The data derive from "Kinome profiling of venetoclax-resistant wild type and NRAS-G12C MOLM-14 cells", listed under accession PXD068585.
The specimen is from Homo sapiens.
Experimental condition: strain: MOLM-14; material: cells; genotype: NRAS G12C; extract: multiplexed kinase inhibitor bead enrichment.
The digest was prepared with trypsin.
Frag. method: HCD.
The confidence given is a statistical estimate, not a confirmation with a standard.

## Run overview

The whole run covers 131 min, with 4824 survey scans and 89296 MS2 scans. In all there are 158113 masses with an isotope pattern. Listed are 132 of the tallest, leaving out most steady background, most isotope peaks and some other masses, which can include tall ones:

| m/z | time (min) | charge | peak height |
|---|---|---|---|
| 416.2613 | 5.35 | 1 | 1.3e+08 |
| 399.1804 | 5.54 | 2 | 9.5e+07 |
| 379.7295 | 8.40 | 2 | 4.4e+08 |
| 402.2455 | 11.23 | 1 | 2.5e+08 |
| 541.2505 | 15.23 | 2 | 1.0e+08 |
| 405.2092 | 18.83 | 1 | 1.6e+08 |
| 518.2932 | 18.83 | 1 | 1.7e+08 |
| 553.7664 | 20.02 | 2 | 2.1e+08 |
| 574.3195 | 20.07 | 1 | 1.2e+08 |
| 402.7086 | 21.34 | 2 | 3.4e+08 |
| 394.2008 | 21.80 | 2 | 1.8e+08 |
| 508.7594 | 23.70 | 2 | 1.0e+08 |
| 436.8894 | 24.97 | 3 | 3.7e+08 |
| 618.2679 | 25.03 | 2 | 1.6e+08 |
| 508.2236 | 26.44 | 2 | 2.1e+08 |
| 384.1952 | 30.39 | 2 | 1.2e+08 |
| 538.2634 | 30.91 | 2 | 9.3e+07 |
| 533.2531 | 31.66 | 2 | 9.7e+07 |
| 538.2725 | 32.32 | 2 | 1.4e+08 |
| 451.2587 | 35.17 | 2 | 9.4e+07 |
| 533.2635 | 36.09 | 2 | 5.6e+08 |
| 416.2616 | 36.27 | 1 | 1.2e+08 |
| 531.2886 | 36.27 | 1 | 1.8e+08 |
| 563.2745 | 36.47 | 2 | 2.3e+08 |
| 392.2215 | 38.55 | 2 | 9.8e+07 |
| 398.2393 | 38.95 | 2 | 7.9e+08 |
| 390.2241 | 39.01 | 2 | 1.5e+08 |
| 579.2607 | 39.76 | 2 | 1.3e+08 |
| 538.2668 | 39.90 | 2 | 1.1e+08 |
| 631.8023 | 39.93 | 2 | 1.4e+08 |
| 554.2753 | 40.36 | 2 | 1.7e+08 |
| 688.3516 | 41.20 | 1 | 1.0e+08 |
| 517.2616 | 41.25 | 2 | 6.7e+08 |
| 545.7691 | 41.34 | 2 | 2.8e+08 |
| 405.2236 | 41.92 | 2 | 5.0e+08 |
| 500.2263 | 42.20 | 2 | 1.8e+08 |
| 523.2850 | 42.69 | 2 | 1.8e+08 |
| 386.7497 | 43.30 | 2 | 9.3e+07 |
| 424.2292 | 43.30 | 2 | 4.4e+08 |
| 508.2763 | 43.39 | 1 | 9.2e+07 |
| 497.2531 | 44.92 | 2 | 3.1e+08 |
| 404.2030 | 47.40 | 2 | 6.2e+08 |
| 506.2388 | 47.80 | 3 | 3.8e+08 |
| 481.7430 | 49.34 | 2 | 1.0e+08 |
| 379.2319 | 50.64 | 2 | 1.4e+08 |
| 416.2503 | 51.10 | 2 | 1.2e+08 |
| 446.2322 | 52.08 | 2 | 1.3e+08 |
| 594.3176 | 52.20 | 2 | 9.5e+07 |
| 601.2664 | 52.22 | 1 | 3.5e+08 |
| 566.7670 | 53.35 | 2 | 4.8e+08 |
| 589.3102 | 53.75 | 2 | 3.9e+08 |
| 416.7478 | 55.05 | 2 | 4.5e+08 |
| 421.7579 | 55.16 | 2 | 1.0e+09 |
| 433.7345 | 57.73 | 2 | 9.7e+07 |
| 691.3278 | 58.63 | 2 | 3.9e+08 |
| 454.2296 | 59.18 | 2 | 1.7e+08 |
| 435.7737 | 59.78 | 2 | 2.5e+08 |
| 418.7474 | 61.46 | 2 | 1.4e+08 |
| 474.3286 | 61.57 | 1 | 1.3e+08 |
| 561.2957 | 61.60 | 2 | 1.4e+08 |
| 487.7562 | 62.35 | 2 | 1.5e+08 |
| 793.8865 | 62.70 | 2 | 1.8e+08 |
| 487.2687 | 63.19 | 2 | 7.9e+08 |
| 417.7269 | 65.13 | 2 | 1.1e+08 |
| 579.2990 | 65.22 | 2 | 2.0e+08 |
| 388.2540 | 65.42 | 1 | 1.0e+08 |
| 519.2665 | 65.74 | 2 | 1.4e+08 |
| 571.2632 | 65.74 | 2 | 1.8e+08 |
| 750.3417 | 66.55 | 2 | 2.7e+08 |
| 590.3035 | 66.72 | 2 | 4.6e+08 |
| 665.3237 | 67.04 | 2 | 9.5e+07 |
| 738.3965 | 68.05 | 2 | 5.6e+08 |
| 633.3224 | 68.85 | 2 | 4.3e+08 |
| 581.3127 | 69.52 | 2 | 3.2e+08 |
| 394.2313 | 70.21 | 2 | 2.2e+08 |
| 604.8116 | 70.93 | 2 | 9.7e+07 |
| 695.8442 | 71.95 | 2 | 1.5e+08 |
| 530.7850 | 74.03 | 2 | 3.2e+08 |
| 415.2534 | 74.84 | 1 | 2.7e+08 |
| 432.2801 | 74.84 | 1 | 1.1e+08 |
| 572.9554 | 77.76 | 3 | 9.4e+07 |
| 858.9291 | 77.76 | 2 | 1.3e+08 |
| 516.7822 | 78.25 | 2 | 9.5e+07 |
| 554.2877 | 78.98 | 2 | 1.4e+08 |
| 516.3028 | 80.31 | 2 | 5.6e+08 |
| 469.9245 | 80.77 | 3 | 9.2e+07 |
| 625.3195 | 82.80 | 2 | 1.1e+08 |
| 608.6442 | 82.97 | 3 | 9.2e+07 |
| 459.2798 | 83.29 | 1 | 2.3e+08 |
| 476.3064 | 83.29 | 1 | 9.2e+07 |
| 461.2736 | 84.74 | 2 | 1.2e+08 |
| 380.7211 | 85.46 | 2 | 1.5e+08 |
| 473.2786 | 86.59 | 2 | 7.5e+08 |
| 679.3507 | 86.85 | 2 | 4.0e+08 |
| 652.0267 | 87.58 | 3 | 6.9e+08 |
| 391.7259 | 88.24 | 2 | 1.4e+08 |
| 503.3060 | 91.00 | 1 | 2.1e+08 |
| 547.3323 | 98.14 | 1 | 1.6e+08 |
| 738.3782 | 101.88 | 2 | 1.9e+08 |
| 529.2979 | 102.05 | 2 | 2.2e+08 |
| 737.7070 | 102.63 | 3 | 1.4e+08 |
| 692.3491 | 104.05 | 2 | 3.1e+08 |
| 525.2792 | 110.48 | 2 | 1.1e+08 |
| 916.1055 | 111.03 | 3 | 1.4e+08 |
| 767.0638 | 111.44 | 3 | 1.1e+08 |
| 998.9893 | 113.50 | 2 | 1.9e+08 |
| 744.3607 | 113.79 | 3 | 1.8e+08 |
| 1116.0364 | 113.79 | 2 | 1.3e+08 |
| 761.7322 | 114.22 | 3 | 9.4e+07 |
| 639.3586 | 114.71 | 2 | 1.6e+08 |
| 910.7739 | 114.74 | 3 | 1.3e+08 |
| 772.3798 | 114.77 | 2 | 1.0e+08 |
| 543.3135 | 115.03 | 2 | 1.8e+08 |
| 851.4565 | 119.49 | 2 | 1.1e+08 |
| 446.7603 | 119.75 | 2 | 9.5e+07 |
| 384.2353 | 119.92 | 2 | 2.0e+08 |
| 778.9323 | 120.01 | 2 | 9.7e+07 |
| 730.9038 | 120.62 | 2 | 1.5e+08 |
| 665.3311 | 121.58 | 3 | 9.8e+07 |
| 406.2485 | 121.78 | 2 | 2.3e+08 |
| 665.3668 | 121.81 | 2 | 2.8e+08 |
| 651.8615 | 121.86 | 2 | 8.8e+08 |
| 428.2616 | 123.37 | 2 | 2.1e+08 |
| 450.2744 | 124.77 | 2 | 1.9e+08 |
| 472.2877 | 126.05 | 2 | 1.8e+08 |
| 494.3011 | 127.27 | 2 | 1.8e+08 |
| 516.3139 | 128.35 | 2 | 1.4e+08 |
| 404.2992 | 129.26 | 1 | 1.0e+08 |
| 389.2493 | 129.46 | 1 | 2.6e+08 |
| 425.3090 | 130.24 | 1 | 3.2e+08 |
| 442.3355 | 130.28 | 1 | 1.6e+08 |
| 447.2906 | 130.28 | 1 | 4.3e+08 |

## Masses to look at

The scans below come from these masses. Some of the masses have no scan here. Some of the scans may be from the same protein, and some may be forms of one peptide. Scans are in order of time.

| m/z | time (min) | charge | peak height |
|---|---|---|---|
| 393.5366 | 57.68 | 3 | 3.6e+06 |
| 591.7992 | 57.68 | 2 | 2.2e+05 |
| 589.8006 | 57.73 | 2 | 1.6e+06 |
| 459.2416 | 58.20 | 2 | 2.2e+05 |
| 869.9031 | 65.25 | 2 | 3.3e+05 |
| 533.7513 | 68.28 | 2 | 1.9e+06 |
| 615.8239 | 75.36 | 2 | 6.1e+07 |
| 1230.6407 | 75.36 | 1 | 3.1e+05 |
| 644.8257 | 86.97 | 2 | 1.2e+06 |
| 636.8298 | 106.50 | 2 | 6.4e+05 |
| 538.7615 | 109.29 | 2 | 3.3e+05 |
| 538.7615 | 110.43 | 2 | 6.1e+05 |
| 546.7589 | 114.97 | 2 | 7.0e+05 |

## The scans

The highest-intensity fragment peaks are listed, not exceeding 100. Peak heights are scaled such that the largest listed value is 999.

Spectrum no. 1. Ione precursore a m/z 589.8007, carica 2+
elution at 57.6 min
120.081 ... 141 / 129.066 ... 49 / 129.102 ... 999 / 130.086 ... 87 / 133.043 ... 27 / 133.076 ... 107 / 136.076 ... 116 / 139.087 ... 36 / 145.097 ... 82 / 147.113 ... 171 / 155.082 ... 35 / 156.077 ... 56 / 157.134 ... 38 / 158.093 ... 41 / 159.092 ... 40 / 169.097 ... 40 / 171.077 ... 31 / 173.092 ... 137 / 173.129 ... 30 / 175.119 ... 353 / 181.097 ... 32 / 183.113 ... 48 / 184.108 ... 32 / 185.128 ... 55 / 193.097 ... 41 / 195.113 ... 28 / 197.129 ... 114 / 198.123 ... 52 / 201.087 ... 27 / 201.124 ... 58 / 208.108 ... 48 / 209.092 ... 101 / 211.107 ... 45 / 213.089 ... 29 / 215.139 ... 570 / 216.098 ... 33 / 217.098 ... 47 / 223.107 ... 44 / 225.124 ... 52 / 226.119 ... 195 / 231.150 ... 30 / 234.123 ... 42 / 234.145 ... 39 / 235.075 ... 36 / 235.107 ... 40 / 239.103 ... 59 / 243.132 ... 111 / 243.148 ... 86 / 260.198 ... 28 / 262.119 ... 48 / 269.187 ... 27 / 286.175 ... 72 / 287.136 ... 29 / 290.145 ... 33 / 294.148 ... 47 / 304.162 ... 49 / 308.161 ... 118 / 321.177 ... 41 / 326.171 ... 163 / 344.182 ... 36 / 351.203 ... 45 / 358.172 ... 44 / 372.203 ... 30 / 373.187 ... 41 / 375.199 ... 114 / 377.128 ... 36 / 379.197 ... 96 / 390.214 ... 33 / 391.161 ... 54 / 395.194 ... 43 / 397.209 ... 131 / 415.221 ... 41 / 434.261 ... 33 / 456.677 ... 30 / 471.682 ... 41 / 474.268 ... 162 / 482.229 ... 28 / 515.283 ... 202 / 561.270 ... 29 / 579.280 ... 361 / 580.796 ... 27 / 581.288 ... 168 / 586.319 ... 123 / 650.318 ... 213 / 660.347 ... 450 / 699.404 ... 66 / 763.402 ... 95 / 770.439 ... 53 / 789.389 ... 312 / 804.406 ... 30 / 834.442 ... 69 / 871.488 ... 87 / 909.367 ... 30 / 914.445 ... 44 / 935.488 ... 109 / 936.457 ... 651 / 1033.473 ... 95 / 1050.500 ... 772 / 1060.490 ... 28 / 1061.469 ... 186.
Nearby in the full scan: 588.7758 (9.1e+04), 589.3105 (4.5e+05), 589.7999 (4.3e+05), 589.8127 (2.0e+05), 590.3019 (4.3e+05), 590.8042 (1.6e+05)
Peaks accounted for: 175.119 y1 +R | 304.162 y2 +E | 375.199 y3 +A | 474.268 y4 +V | 660.347 y5 +W | 789.389 y6 +E | 395.194 y6^2 | 936.457 y7 +F | 1050.500 y8 +N | 243.148 b2 +KN | 390.214 b3 +F | 804.406 b6 +EWV | 158.093 y1-NH3 | 287.136 y2-NH3 | 358.172 y3-NH3 | 1033.473 y8-NH3 | 226.119 b2-NH3 | 372.203 b3-H2O | 373.187 b3-NH3 | 580.796 p-H2O^2 | 581.288 p-NH3^2 | 391.161 int. NFE | 120.081 Imm-F | 159.092 Imm-W
Rank 1: KNFEWVAER
Assignment confidence: very strong, 99%
Likely interfering peptide: EITALAPSTM[+15.9949]K (2+, m/z 589.31): 147.113 y1 | 243.132 b2 | 294.148 y2 | 344.182 b3 | 415.221 b4 | 482.229 y4 | 579.280 y5 | 650.318 y6 | 763.402 y7 | 834.442 y8 | 935.488 y9

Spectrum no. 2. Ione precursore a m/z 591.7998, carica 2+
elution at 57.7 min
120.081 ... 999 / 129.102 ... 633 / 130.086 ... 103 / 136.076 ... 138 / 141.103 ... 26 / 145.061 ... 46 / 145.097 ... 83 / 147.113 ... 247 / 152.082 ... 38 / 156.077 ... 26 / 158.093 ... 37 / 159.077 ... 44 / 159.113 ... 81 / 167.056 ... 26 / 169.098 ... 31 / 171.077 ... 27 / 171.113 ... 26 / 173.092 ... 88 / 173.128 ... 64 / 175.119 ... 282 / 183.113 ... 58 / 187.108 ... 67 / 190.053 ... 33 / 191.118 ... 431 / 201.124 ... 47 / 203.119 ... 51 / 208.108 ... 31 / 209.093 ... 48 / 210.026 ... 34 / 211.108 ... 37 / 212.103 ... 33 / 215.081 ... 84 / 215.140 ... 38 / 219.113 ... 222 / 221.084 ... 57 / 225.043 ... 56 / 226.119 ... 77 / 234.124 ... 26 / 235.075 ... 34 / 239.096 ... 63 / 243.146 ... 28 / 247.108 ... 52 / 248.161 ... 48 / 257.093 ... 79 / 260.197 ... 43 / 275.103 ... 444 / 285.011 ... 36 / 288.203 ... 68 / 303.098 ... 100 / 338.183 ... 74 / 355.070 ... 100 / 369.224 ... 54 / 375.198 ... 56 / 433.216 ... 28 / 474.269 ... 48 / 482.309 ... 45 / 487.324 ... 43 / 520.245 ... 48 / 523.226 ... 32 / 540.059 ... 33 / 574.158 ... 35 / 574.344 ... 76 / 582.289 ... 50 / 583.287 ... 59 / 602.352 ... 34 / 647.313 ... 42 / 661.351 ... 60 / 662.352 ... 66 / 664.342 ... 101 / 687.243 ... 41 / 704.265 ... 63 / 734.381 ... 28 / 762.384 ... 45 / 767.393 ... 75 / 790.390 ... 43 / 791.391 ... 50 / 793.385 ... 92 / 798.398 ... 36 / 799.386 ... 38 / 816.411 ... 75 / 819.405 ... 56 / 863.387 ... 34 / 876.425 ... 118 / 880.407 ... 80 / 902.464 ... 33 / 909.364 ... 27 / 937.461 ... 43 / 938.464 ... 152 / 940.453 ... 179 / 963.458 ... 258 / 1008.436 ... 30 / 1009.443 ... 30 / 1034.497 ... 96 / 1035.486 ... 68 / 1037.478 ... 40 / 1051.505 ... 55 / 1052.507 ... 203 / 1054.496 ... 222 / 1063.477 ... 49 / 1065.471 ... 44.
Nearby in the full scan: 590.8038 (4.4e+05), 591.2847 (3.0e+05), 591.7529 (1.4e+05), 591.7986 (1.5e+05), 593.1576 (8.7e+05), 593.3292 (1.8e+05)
Compared with scan 1, this peptide measures about 4.00 Da heavier. The peaks in common include that scan's b2, y1, y3 and y4. Moved by the same mass: scan 1's y5 to 664.342, y6 to 793.385, y7 to 940.453, y8 to 1054.496.
Peaks accounted for: 175.119 y1 +R | 375.198 y3 +AE | 474.269 y4 +V | 664.342 y5 +W[+3.9949] | 793.385 y6 +E | 940.453 y7 +F | 1054.496 y8 +N | 243.146 b2 +KN | 158.093 y1-NH3 | 647.313 y5-NH3 | 1037.478 y8-NH3 | 226.119 b2-NH3 | 790.390 b6-H2O | 583.287 p-NH3^2 | 120.081 Imm-F
Rank 1: KNFEW[+3.9949]VAER
Assignment confidence: strong, 90%

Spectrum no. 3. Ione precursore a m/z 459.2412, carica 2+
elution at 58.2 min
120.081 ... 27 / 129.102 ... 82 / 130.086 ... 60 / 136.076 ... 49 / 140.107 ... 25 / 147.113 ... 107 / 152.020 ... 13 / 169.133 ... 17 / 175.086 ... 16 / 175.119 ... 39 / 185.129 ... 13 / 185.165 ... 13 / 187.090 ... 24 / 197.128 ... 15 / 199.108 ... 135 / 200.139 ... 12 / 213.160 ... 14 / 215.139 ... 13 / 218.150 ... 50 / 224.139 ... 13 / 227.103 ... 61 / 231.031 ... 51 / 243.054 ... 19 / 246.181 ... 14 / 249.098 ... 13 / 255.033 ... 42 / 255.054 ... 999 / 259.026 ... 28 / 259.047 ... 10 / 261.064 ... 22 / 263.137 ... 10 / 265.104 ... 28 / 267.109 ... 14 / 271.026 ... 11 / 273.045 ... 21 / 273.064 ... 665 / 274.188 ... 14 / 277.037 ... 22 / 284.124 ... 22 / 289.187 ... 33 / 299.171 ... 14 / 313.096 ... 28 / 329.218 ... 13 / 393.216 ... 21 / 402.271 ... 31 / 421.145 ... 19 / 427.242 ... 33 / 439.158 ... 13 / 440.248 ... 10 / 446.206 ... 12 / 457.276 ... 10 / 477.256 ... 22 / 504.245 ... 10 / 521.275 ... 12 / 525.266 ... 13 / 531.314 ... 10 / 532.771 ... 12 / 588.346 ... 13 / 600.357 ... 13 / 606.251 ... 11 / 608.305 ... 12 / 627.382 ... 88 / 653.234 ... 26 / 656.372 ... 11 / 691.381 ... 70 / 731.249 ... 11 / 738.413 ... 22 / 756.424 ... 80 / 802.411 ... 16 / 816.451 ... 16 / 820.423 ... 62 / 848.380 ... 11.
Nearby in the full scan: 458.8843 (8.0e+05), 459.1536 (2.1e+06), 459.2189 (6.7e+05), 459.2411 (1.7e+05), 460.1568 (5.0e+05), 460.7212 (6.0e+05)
Peaks accounted for: 147.113 y1 +K | 246.181 y2 +V | 393.216 y3 +M[+15.9949] | 521.275 y4 +Q | 691.381 y6 +GL | 820.423 y7 +E | 227.103 b2 +PE | 284.124 b3 +G | 525.266 b5 +LQ | 129.102 y1-H2O | 130.086 y1-NH3 | 329.218 y3-CH4SO | 457.276 y4-CH4SO | 504.245 y4-NH3 | 627.382 y6-CH4SO | 756.424 y7-CH4SO | 802.411 y7-H2O | 608.305 b6-CH4SO | 199.108 a2 | 427.242 p-CH4SO^2
Rank 1: PEGLQM[+15.9949]VK
Assignment confidence: very strong, 99%

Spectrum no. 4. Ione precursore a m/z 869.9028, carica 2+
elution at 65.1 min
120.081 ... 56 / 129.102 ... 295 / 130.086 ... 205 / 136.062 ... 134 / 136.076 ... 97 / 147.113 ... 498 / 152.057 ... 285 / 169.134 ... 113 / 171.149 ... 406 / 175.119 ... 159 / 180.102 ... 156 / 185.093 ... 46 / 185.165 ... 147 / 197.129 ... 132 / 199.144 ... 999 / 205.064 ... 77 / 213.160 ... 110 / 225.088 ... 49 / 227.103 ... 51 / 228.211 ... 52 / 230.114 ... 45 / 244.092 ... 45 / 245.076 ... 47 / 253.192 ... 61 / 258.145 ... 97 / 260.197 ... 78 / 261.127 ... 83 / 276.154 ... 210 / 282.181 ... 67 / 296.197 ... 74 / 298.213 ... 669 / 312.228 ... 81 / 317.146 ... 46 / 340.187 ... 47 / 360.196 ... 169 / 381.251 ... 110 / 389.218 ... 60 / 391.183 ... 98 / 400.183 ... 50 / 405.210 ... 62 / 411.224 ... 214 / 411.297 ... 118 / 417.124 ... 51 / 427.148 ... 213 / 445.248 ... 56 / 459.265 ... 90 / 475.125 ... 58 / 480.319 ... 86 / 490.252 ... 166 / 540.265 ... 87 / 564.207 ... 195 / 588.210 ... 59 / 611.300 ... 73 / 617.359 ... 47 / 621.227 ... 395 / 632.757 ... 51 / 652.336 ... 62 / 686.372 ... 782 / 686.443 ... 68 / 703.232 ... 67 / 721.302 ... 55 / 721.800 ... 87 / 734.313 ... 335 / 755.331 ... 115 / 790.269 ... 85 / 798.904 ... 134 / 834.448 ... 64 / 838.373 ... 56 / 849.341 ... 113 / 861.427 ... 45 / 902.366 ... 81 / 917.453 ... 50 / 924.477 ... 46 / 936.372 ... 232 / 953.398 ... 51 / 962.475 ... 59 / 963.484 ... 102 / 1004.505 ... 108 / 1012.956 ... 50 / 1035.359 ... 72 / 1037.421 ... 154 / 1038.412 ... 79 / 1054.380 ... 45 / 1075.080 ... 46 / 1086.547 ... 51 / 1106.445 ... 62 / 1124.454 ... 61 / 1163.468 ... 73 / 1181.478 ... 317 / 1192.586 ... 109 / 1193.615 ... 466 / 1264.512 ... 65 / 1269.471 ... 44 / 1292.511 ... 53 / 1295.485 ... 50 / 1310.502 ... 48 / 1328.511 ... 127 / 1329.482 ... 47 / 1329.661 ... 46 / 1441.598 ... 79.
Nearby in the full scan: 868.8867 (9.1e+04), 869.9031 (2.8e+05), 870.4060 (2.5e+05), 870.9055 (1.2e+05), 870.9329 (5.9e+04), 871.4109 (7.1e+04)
Peaks accounted for: 147.113 y1 +K | 276.154 y2 +E | 427.148 y3 +C[+47.9847] | 564.207 y4 +H | 621.227 y5 +G | 734.313 y6 +L | 849.341 y7 +D | 936.372 y8 +S | 1037.421 y9 +T | 1124.454 y10 +S | 1181.478 y11 +G | 1328.511 y12 +M[+15.9949] | 1441.598 y13 +L | 721.302 y13^2 | 199.144 b2 +VV | 298.213 b3 +V | 411.297 b4 +L | 129.102 y1-H2O | 130.086 y1-NH3 | 258.145 y2-H2O | 1106.445 y10-H2O | 1163.468 y11-H2O | 1264.512 y12-CH4SO | 1310.502 y12-H2O | 171.149 a2 | 185.165 int. VL-CO | 205.064 int. M[+15.9949]G | 213.160 int. VL | 261.127 int. LM[+15.9949] | 312.228 int. VVL | 360.196 int. VLM[+15.9949] | 459.265 int. VVLM[+15.9949] | 475.125 int. GHC[+47.9847]E | 721.800 y13^2 13C
Rank 1: VVVLM[+15.9949]GSTSDLGHC[+47.9847]EK
Assignment confidence: strong, 90%

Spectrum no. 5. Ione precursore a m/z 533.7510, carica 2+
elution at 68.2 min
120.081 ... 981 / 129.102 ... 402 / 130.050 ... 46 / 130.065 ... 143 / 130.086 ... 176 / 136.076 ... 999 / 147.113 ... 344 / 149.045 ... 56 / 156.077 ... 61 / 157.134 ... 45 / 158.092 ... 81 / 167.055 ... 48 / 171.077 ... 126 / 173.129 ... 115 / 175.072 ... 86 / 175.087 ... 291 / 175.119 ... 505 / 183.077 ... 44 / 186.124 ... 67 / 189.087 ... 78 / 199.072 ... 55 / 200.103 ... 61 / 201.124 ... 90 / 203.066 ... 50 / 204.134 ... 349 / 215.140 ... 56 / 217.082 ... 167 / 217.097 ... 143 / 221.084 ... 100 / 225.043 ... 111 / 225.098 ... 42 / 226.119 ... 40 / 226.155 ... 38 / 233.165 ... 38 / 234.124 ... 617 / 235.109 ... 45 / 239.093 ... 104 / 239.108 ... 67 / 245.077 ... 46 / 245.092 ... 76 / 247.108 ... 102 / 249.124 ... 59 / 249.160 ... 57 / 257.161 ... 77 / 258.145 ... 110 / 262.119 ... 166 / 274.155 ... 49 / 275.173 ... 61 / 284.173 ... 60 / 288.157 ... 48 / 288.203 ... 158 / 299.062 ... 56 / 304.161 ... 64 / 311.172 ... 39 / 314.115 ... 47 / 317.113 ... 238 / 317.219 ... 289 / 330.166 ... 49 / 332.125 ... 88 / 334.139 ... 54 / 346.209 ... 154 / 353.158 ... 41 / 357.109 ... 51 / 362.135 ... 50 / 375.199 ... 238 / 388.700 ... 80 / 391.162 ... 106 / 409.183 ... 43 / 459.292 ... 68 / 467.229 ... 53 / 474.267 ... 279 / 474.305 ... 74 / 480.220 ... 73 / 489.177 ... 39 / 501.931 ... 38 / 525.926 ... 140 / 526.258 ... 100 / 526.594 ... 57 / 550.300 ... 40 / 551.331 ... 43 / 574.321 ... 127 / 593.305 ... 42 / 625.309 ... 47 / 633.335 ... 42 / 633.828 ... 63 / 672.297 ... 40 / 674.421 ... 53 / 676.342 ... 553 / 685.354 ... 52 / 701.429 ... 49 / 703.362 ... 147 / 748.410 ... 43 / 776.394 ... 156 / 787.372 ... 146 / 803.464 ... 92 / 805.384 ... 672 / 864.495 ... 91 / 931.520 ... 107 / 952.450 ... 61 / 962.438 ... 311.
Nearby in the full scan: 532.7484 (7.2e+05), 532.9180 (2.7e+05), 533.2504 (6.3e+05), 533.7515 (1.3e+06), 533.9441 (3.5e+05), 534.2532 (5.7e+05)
Against scan 1, this peptide measures about 112.10 Da lighter. The peaks in common include that scan's y1, y2, y3 and y4.
Peaks accounted for: 175.119 y1 +R | 304.161 y2 +E | 375.199 y3 +A | 474.267 y4 +V | 676.342 y5 +W[+15.9949] | 805.384 y6 +E | 952.450 y7 +F | 262.119 b2 +NF | 391.162 b3 +E | 158.092 y1-NH3 | 787.372 y6-H2O | 245.092 b2-NH3 | 234.124 a2 | 120.081 Imm-F
Rank 1: NFEW[+15.9949]VAER
Assignment confidence: strong, 90%

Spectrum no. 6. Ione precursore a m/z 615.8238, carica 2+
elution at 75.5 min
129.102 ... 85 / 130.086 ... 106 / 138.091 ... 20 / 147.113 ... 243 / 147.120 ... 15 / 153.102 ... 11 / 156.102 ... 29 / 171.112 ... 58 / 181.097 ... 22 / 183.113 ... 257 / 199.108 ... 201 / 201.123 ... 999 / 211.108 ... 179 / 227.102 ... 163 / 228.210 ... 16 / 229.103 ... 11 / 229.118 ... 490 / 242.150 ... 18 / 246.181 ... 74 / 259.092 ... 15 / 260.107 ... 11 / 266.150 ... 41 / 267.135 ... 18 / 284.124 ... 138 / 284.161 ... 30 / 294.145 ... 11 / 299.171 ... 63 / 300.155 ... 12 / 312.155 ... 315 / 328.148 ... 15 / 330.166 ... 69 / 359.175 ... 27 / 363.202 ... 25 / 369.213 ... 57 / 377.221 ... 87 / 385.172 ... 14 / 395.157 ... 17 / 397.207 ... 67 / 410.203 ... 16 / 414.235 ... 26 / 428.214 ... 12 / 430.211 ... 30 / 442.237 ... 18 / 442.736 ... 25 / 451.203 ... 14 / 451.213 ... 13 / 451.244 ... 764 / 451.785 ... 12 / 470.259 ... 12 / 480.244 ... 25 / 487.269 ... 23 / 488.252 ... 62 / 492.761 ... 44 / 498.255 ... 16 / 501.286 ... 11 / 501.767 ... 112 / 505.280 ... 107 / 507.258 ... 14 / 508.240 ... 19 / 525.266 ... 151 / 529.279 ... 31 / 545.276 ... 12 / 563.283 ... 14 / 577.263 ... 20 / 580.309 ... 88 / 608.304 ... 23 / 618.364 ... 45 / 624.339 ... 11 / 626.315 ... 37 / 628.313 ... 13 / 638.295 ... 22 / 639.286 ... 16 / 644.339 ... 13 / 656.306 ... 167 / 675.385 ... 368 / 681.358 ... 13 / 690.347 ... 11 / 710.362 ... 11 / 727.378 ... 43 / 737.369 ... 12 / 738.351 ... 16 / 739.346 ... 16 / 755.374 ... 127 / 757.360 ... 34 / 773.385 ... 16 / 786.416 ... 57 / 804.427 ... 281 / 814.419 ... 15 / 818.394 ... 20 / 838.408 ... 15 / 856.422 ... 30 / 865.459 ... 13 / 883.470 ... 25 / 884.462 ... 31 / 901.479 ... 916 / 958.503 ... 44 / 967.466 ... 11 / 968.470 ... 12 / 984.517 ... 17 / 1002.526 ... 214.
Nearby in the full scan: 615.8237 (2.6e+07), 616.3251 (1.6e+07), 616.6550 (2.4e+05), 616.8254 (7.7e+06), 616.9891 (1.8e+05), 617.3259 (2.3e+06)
Peaks accounted for: 147.113 y1 +K | 246.181 y2 +V | 377.221 y3 +M | 505.280 y4 +Q | 618.364 y5 +L | 675.385 y6 +G | 804.427 y7 +E | 901.479 y8 +P | 451.244 y8^2 | 1002.526 y9 +T | 501.767 y9^2 | 229.118 b2 +EV | 330.166 b3 +T | 129.102 y1-H2O | 130.086 y1-NH3 | 487.269 y4-H2O | 488.252 y4-NH3 | 786.416 y7-H2O | 883.470 y8-H2O | 884.462 y8-NH3 | 442.237 y8-H2O^2 | 984.517 y9-H2O | 492.761 y9-H2O^2 | 211.108 b2-H2O | 312.155 b3-H2O | 201.123 a2 | 171.112 int. GL | 181.097 int. TP-H2O | 199.108 int. TP | 227.102 int. PE | 242.150 int. LQ | 260.107 int. QM | 284.124 int. PEG | 299.171 int. GLQ | 300.155 int. EGL | 328.148 int. TPE | 359.175 int. QMV | 385.172 int. TPEG | 397.207 int. PEGL | 428.214 int. EGLQ | 430.211 int. GLQM | 525.266 int. PEGLQ | 656.306 int. PEGLQM
Rank 1: EVTPEGLQMVK
Assignment confidence: very strong, 99%

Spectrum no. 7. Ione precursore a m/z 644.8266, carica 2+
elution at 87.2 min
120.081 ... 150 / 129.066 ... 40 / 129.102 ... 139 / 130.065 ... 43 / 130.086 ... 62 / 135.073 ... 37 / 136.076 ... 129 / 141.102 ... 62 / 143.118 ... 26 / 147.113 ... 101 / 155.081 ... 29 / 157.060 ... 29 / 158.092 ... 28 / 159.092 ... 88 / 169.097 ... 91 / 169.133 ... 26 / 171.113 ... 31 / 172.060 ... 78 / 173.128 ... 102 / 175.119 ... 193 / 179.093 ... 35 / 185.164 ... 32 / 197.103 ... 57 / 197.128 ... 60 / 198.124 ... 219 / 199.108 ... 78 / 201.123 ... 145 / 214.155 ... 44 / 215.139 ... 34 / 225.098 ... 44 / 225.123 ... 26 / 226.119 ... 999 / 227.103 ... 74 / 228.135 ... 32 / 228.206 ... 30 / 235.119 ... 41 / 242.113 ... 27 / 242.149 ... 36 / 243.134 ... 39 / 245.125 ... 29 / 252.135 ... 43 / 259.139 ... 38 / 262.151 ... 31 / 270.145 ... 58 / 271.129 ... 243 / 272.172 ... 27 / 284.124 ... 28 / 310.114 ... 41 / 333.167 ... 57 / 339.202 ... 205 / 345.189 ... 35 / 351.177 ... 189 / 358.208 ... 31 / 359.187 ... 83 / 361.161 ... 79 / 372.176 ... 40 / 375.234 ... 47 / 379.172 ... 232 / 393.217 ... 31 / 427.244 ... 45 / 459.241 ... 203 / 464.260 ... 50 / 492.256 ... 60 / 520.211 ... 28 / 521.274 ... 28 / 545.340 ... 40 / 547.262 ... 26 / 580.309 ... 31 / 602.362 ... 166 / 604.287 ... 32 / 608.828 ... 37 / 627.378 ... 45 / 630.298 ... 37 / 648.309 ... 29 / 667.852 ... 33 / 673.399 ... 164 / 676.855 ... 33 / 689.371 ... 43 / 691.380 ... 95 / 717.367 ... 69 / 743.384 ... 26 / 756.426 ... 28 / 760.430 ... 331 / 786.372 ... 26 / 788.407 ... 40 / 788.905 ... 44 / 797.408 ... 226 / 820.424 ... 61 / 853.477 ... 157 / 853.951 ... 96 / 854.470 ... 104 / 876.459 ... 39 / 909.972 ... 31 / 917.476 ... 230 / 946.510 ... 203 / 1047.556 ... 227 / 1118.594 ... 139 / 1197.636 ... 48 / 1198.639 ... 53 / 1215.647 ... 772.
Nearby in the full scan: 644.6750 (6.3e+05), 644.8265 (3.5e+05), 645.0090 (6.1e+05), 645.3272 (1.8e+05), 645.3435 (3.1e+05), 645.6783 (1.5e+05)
Peaks accounted for: 147.113 y1 +K | 393.217 y3 +M[+15.9949]V | 521.274 y4 +Q | 691.380 y6 +GL | 820.424 y7 +E | 917.476 y8 +P | 459.241 y8^2 | 172.060 b1 +[+42.0106]-E | 271.129 b2 +V | 372.176 b3 +T | 129.102 y1-H2O | 130.086 y1-NH3 | 627.378 y6-CH4SO | 756.426 y7-CH4SO | 853.477 y8-CH4SO | 427.244 y8-CH4SO^2 | 243.134 a2
Rank 1: [+42.0106]-EVTPEGLQM[+15.9949]VK
Assignment confidence: weak, 40%

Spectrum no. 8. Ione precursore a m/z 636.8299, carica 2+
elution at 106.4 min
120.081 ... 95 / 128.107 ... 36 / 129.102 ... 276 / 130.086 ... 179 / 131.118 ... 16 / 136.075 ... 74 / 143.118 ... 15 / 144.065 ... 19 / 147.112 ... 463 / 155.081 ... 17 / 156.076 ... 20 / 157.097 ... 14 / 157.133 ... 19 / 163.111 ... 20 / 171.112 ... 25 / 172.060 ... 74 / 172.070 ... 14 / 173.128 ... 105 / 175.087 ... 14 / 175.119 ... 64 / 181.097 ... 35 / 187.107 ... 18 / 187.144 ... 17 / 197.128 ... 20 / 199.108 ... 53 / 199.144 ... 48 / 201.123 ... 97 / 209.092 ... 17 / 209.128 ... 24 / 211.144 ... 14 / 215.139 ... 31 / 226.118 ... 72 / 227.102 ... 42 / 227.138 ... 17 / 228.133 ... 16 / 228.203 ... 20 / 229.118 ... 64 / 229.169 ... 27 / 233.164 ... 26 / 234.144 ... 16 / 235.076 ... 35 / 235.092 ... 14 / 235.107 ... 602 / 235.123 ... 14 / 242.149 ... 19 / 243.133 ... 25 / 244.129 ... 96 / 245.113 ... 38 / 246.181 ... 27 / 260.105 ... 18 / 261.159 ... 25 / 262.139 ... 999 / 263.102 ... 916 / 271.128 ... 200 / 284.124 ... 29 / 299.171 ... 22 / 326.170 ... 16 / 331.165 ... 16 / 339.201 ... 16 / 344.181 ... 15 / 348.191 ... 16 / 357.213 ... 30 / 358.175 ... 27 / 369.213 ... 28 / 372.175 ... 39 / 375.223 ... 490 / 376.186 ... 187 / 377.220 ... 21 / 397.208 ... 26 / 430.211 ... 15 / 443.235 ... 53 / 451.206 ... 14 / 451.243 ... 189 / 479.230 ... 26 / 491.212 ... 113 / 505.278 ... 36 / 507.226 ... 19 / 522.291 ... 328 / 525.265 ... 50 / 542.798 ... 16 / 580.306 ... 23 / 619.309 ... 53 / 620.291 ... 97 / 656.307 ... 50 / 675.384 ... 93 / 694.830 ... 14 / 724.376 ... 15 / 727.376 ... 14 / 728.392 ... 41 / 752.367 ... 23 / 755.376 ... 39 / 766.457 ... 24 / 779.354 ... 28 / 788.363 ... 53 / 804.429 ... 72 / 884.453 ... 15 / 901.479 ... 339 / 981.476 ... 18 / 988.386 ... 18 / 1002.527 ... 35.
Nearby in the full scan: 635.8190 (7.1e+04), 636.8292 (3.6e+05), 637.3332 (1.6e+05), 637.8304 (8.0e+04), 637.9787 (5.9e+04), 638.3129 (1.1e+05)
Compared with scan 6, the neutral mass is about 42.01 Da heavier. Recurring here: scan 6's y2, y3, y4, y6, y7, y8, y8^2 and y9. Shifted by that mass: scan 6's b2 to 271.128, b3 to 372.175.
Peaks accounted for: 147.112 y1 +K | 246.181 y2 +V | 377.220 y3 +M | 505.278 y4 +Q | 675.384 y6 +GL | 804.429 y7 +E | 901.479 y8 +P | 451.243 y8^2 | 1002.527 y9 +T | 172.060 b1 +[+42.0106]-E | 271.128 b2 +V | 372.175 b3 +T | 129.102 y1-H2O | 130.086 y1-NH3 | 884.453 y8-NH3 | 144.065 a1 | 243.133 a2 | 344.181 a3 | 284.124 int. PEG | 299.171 int. GLQ | 397.208 int. PEGL | 430.211 int. GLQM | 525.265 int. PEGLQ | 656.307 int. PEGLQM
Rank 1: [+42.0106]-EVTPEGLQMVK
Assignment confidence: strong, 85%

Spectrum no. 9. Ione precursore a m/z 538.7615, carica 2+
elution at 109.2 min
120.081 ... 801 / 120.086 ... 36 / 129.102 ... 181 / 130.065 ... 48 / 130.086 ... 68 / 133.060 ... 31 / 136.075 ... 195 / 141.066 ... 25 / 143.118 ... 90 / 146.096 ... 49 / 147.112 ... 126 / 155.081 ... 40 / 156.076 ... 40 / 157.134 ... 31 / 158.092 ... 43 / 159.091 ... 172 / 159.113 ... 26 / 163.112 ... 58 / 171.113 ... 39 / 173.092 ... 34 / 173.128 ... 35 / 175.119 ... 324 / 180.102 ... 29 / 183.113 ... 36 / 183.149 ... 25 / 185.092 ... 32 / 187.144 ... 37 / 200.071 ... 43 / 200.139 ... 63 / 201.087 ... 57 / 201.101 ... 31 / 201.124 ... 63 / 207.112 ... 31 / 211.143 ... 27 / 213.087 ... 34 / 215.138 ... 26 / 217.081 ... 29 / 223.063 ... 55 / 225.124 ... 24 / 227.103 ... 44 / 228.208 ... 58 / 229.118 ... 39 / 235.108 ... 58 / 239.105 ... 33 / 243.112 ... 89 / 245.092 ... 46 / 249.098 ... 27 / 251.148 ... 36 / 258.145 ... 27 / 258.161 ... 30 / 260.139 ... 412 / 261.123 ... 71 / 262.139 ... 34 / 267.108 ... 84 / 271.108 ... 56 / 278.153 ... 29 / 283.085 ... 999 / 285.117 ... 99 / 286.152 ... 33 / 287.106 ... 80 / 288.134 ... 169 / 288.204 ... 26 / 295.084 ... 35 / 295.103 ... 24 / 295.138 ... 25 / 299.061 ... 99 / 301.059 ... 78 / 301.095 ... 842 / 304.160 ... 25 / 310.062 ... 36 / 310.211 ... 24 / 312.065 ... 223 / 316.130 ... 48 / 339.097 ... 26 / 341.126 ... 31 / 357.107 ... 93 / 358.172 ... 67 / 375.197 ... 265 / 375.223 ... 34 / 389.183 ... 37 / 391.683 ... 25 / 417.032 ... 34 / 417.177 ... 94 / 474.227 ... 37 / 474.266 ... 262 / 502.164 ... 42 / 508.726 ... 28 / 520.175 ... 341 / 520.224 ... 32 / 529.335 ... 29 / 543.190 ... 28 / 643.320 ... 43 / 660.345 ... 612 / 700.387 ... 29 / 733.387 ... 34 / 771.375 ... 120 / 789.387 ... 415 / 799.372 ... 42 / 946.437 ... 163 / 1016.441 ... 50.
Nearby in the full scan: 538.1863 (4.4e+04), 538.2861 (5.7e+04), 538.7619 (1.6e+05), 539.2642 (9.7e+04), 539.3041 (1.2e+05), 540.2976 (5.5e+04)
Against scan 5, the neutral mass is about 10.02 Da heavier. Shared peaks include that scan's y1, y2, y3 and y4.
Peaks accounted for: 175.119 y1 +R | 304.160 y2 +E | 375.197 y3 +A | 474.266 y4 +V | 660.345 y5 +W | 789.387 y6 +E | 141.066 b1 +[+26.0157]-N | 288.134 b2 +F | 417.177 b3 +E | 158.092 y1-NH3 | 286.152 y2-H2O | 358.172 y3-NH3 | 643.320 y5-NH3 | 771.375 y6-H2O | 271.108 b2-NH3 | 260.139 a2 | 389.183 a3 | 120.081 Imm-F | 159.091 Imm-W
Rank 1: [+26.0157]-NFEWVAER
Assignment confidence: strong, 85%

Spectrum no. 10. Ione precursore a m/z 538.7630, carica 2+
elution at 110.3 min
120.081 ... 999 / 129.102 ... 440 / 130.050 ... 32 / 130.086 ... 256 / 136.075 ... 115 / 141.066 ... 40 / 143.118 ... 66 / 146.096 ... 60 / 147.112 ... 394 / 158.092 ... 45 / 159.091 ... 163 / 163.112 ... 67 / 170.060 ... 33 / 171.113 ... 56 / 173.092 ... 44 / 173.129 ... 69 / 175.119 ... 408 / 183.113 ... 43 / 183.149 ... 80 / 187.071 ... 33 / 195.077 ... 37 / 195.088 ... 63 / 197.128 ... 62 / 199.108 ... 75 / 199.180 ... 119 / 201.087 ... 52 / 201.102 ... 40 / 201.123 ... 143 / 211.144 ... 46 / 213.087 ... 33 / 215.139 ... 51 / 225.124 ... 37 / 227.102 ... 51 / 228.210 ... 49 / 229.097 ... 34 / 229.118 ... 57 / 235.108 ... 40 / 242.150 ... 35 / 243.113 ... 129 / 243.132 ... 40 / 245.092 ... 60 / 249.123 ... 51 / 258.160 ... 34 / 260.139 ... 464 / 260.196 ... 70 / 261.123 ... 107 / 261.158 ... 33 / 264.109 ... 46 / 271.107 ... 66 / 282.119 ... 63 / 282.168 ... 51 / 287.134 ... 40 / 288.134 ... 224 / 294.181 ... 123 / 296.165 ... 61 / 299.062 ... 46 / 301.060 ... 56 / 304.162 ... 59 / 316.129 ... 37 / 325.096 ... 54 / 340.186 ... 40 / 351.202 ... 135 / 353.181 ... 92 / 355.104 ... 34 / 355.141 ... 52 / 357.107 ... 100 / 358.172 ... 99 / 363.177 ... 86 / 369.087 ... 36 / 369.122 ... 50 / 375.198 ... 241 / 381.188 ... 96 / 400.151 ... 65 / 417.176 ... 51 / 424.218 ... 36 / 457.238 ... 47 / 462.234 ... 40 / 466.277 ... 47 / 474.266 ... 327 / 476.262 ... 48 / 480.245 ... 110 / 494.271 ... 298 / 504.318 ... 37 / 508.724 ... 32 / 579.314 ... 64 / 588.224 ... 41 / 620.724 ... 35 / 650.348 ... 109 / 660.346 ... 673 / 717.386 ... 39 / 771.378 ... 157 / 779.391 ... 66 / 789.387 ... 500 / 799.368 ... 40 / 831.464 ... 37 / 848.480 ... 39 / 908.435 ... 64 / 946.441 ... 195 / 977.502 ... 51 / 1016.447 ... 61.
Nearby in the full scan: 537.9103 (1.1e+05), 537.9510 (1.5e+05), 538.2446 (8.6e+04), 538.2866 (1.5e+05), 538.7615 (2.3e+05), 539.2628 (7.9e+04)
The same precursor as scan 9. Shared peaks include scan 9's b2, b3, y1, y2, y3, y4, y5 and y6.
Peaks accounted for: 175.119 y1 +R | 304.162 y2 +E | 375.198 y3 +A | 474.266 y4 +V | 660.346 y5 +W | 789.387 y6 +E | 141.066 b1 +[+26.0157]-N | 288.134 b2 +F | 417.176 b3 +E | 158.092 y1-NH3 | 287.134 y2-NH3 | 358.172 y3-NH3 | 457.238 y4-NH3 | 771.378 y6-H2O | 271.107 b2-NH3 | 400.151 b3-NH3 | 260.139 a2 | 143.118 int. VA-CO | 171.113 int. VA | 173.092 int. AE-CO | 201.087 int. AE | 316.129 int. EW | 120.081 Imm-F | 159.091 Imm-W
Rank 1: [+26.0157]-NFEWVAER
Assignment confidence: strong, 85%

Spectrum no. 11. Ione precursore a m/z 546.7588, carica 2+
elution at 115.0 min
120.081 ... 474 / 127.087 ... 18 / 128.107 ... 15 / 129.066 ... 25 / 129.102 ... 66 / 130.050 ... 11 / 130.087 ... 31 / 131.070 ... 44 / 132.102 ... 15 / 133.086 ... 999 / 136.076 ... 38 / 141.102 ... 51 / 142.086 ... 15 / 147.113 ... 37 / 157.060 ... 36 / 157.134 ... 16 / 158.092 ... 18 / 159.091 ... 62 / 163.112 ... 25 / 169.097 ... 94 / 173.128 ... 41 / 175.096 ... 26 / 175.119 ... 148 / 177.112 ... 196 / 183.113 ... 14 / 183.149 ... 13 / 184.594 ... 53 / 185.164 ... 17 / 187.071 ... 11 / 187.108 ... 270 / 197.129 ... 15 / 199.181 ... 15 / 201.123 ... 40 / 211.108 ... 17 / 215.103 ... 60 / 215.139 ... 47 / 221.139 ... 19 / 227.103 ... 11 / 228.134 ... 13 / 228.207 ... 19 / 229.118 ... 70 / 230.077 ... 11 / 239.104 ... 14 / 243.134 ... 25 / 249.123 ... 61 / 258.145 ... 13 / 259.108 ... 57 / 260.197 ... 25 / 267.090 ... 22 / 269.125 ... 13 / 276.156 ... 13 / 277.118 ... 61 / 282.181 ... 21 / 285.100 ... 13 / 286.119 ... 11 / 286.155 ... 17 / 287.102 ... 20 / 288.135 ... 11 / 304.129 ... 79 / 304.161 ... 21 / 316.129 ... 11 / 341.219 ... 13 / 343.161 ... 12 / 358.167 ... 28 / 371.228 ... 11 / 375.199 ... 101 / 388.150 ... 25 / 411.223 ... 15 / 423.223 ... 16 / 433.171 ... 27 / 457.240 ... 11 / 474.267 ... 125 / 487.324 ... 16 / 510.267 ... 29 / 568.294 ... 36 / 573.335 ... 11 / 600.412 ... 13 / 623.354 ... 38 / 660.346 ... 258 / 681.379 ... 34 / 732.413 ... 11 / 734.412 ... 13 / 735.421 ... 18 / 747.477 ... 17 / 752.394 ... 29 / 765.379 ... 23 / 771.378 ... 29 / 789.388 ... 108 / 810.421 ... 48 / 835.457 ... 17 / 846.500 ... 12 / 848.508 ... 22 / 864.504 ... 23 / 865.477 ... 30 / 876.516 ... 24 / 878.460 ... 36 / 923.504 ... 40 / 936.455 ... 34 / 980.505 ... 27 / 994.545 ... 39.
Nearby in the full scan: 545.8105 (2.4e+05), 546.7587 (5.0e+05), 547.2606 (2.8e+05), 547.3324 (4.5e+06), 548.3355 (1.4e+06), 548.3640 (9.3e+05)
Compared with scan 10, the neutral mass is about 15.99 Da heavier. The peaks in common include that scan's y1, y2, y3, y4, y5 and y6. Moved by the same mass: that scan's b1 to 157.060, b2 to 304.129, b3 to 433.171.
Peaks accounted for: 175.119 y1 +R | 304.161 y2 +E | 375.199 y3 +A | 474.267 y4 +V | 660.346 y5 +W | 789.388 y6 +E | 936.455 y7 +F | 157.060 b1 +[+42.0106]-N | 304.129 b2 +F | 433.171 b3 +E | 158.092 y1-NH3 | 457.240 y4-NH3 | 771.378 y6-H2O | 286.119 b2-H2O | 287.102 b2-NH3 | 129.066 a1 | 120.081 Imm-F | 159.091 Imm-W
Rank 1: [+42.0106]-NFEWVAER
Assignment confidence: strong, 90%

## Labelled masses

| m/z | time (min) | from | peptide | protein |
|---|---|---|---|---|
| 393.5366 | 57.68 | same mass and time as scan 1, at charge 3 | KNFEWVAER | PAICS |
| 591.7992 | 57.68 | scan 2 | KNFEW[+3.9949]VAER | PAICS |
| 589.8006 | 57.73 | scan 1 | KNFEWVAER | PAICS |
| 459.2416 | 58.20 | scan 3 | PEGLQM[+15.9949]VK | PAICS |
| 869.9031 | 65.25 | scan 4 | VVVLM[+15.9949]GSTSDLGHC[+47.9847]EK | PAICS |
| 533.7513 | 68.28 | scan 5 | NFEW[+15.9949]VAER | PAICS |
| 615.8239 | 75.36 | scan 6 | EVTPEGLQMVK | PAICS |
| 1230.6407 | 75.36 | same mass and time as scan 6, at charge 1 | EVTPEGLQMVK | PAICS |
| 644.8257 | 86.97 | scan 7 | [+42.0106]-EVTPEGLQM[+15.9949]VK (only a guess) | PAICS, if the peptide is right |
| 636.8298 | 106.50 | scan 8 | [+42.0106]-EVTPEGLQMVK | PAICS |
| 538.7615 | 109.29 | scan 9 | [+26.0157]-NFEWVAER | PAICS |
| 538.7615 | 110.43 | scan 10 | [+26.0157]-NFEWVAER | PAICS |
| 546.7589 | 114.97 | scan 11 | [+42.0106]-NFEWVAER | PAICS |

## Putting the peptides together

- Scans 1, 2, 3, 4, 5, 6, 8, 9, 10 and 11: 5 peptides of Bifunctional phosphoribosylaminoimidazole carboxylase/phosphoribosylaminoimidazole succinocarboxamide synthetase (PAICS, P22234). These scans cover residues 236-255 and 268-283 of its 425 residues. Scan 7 may belong here too.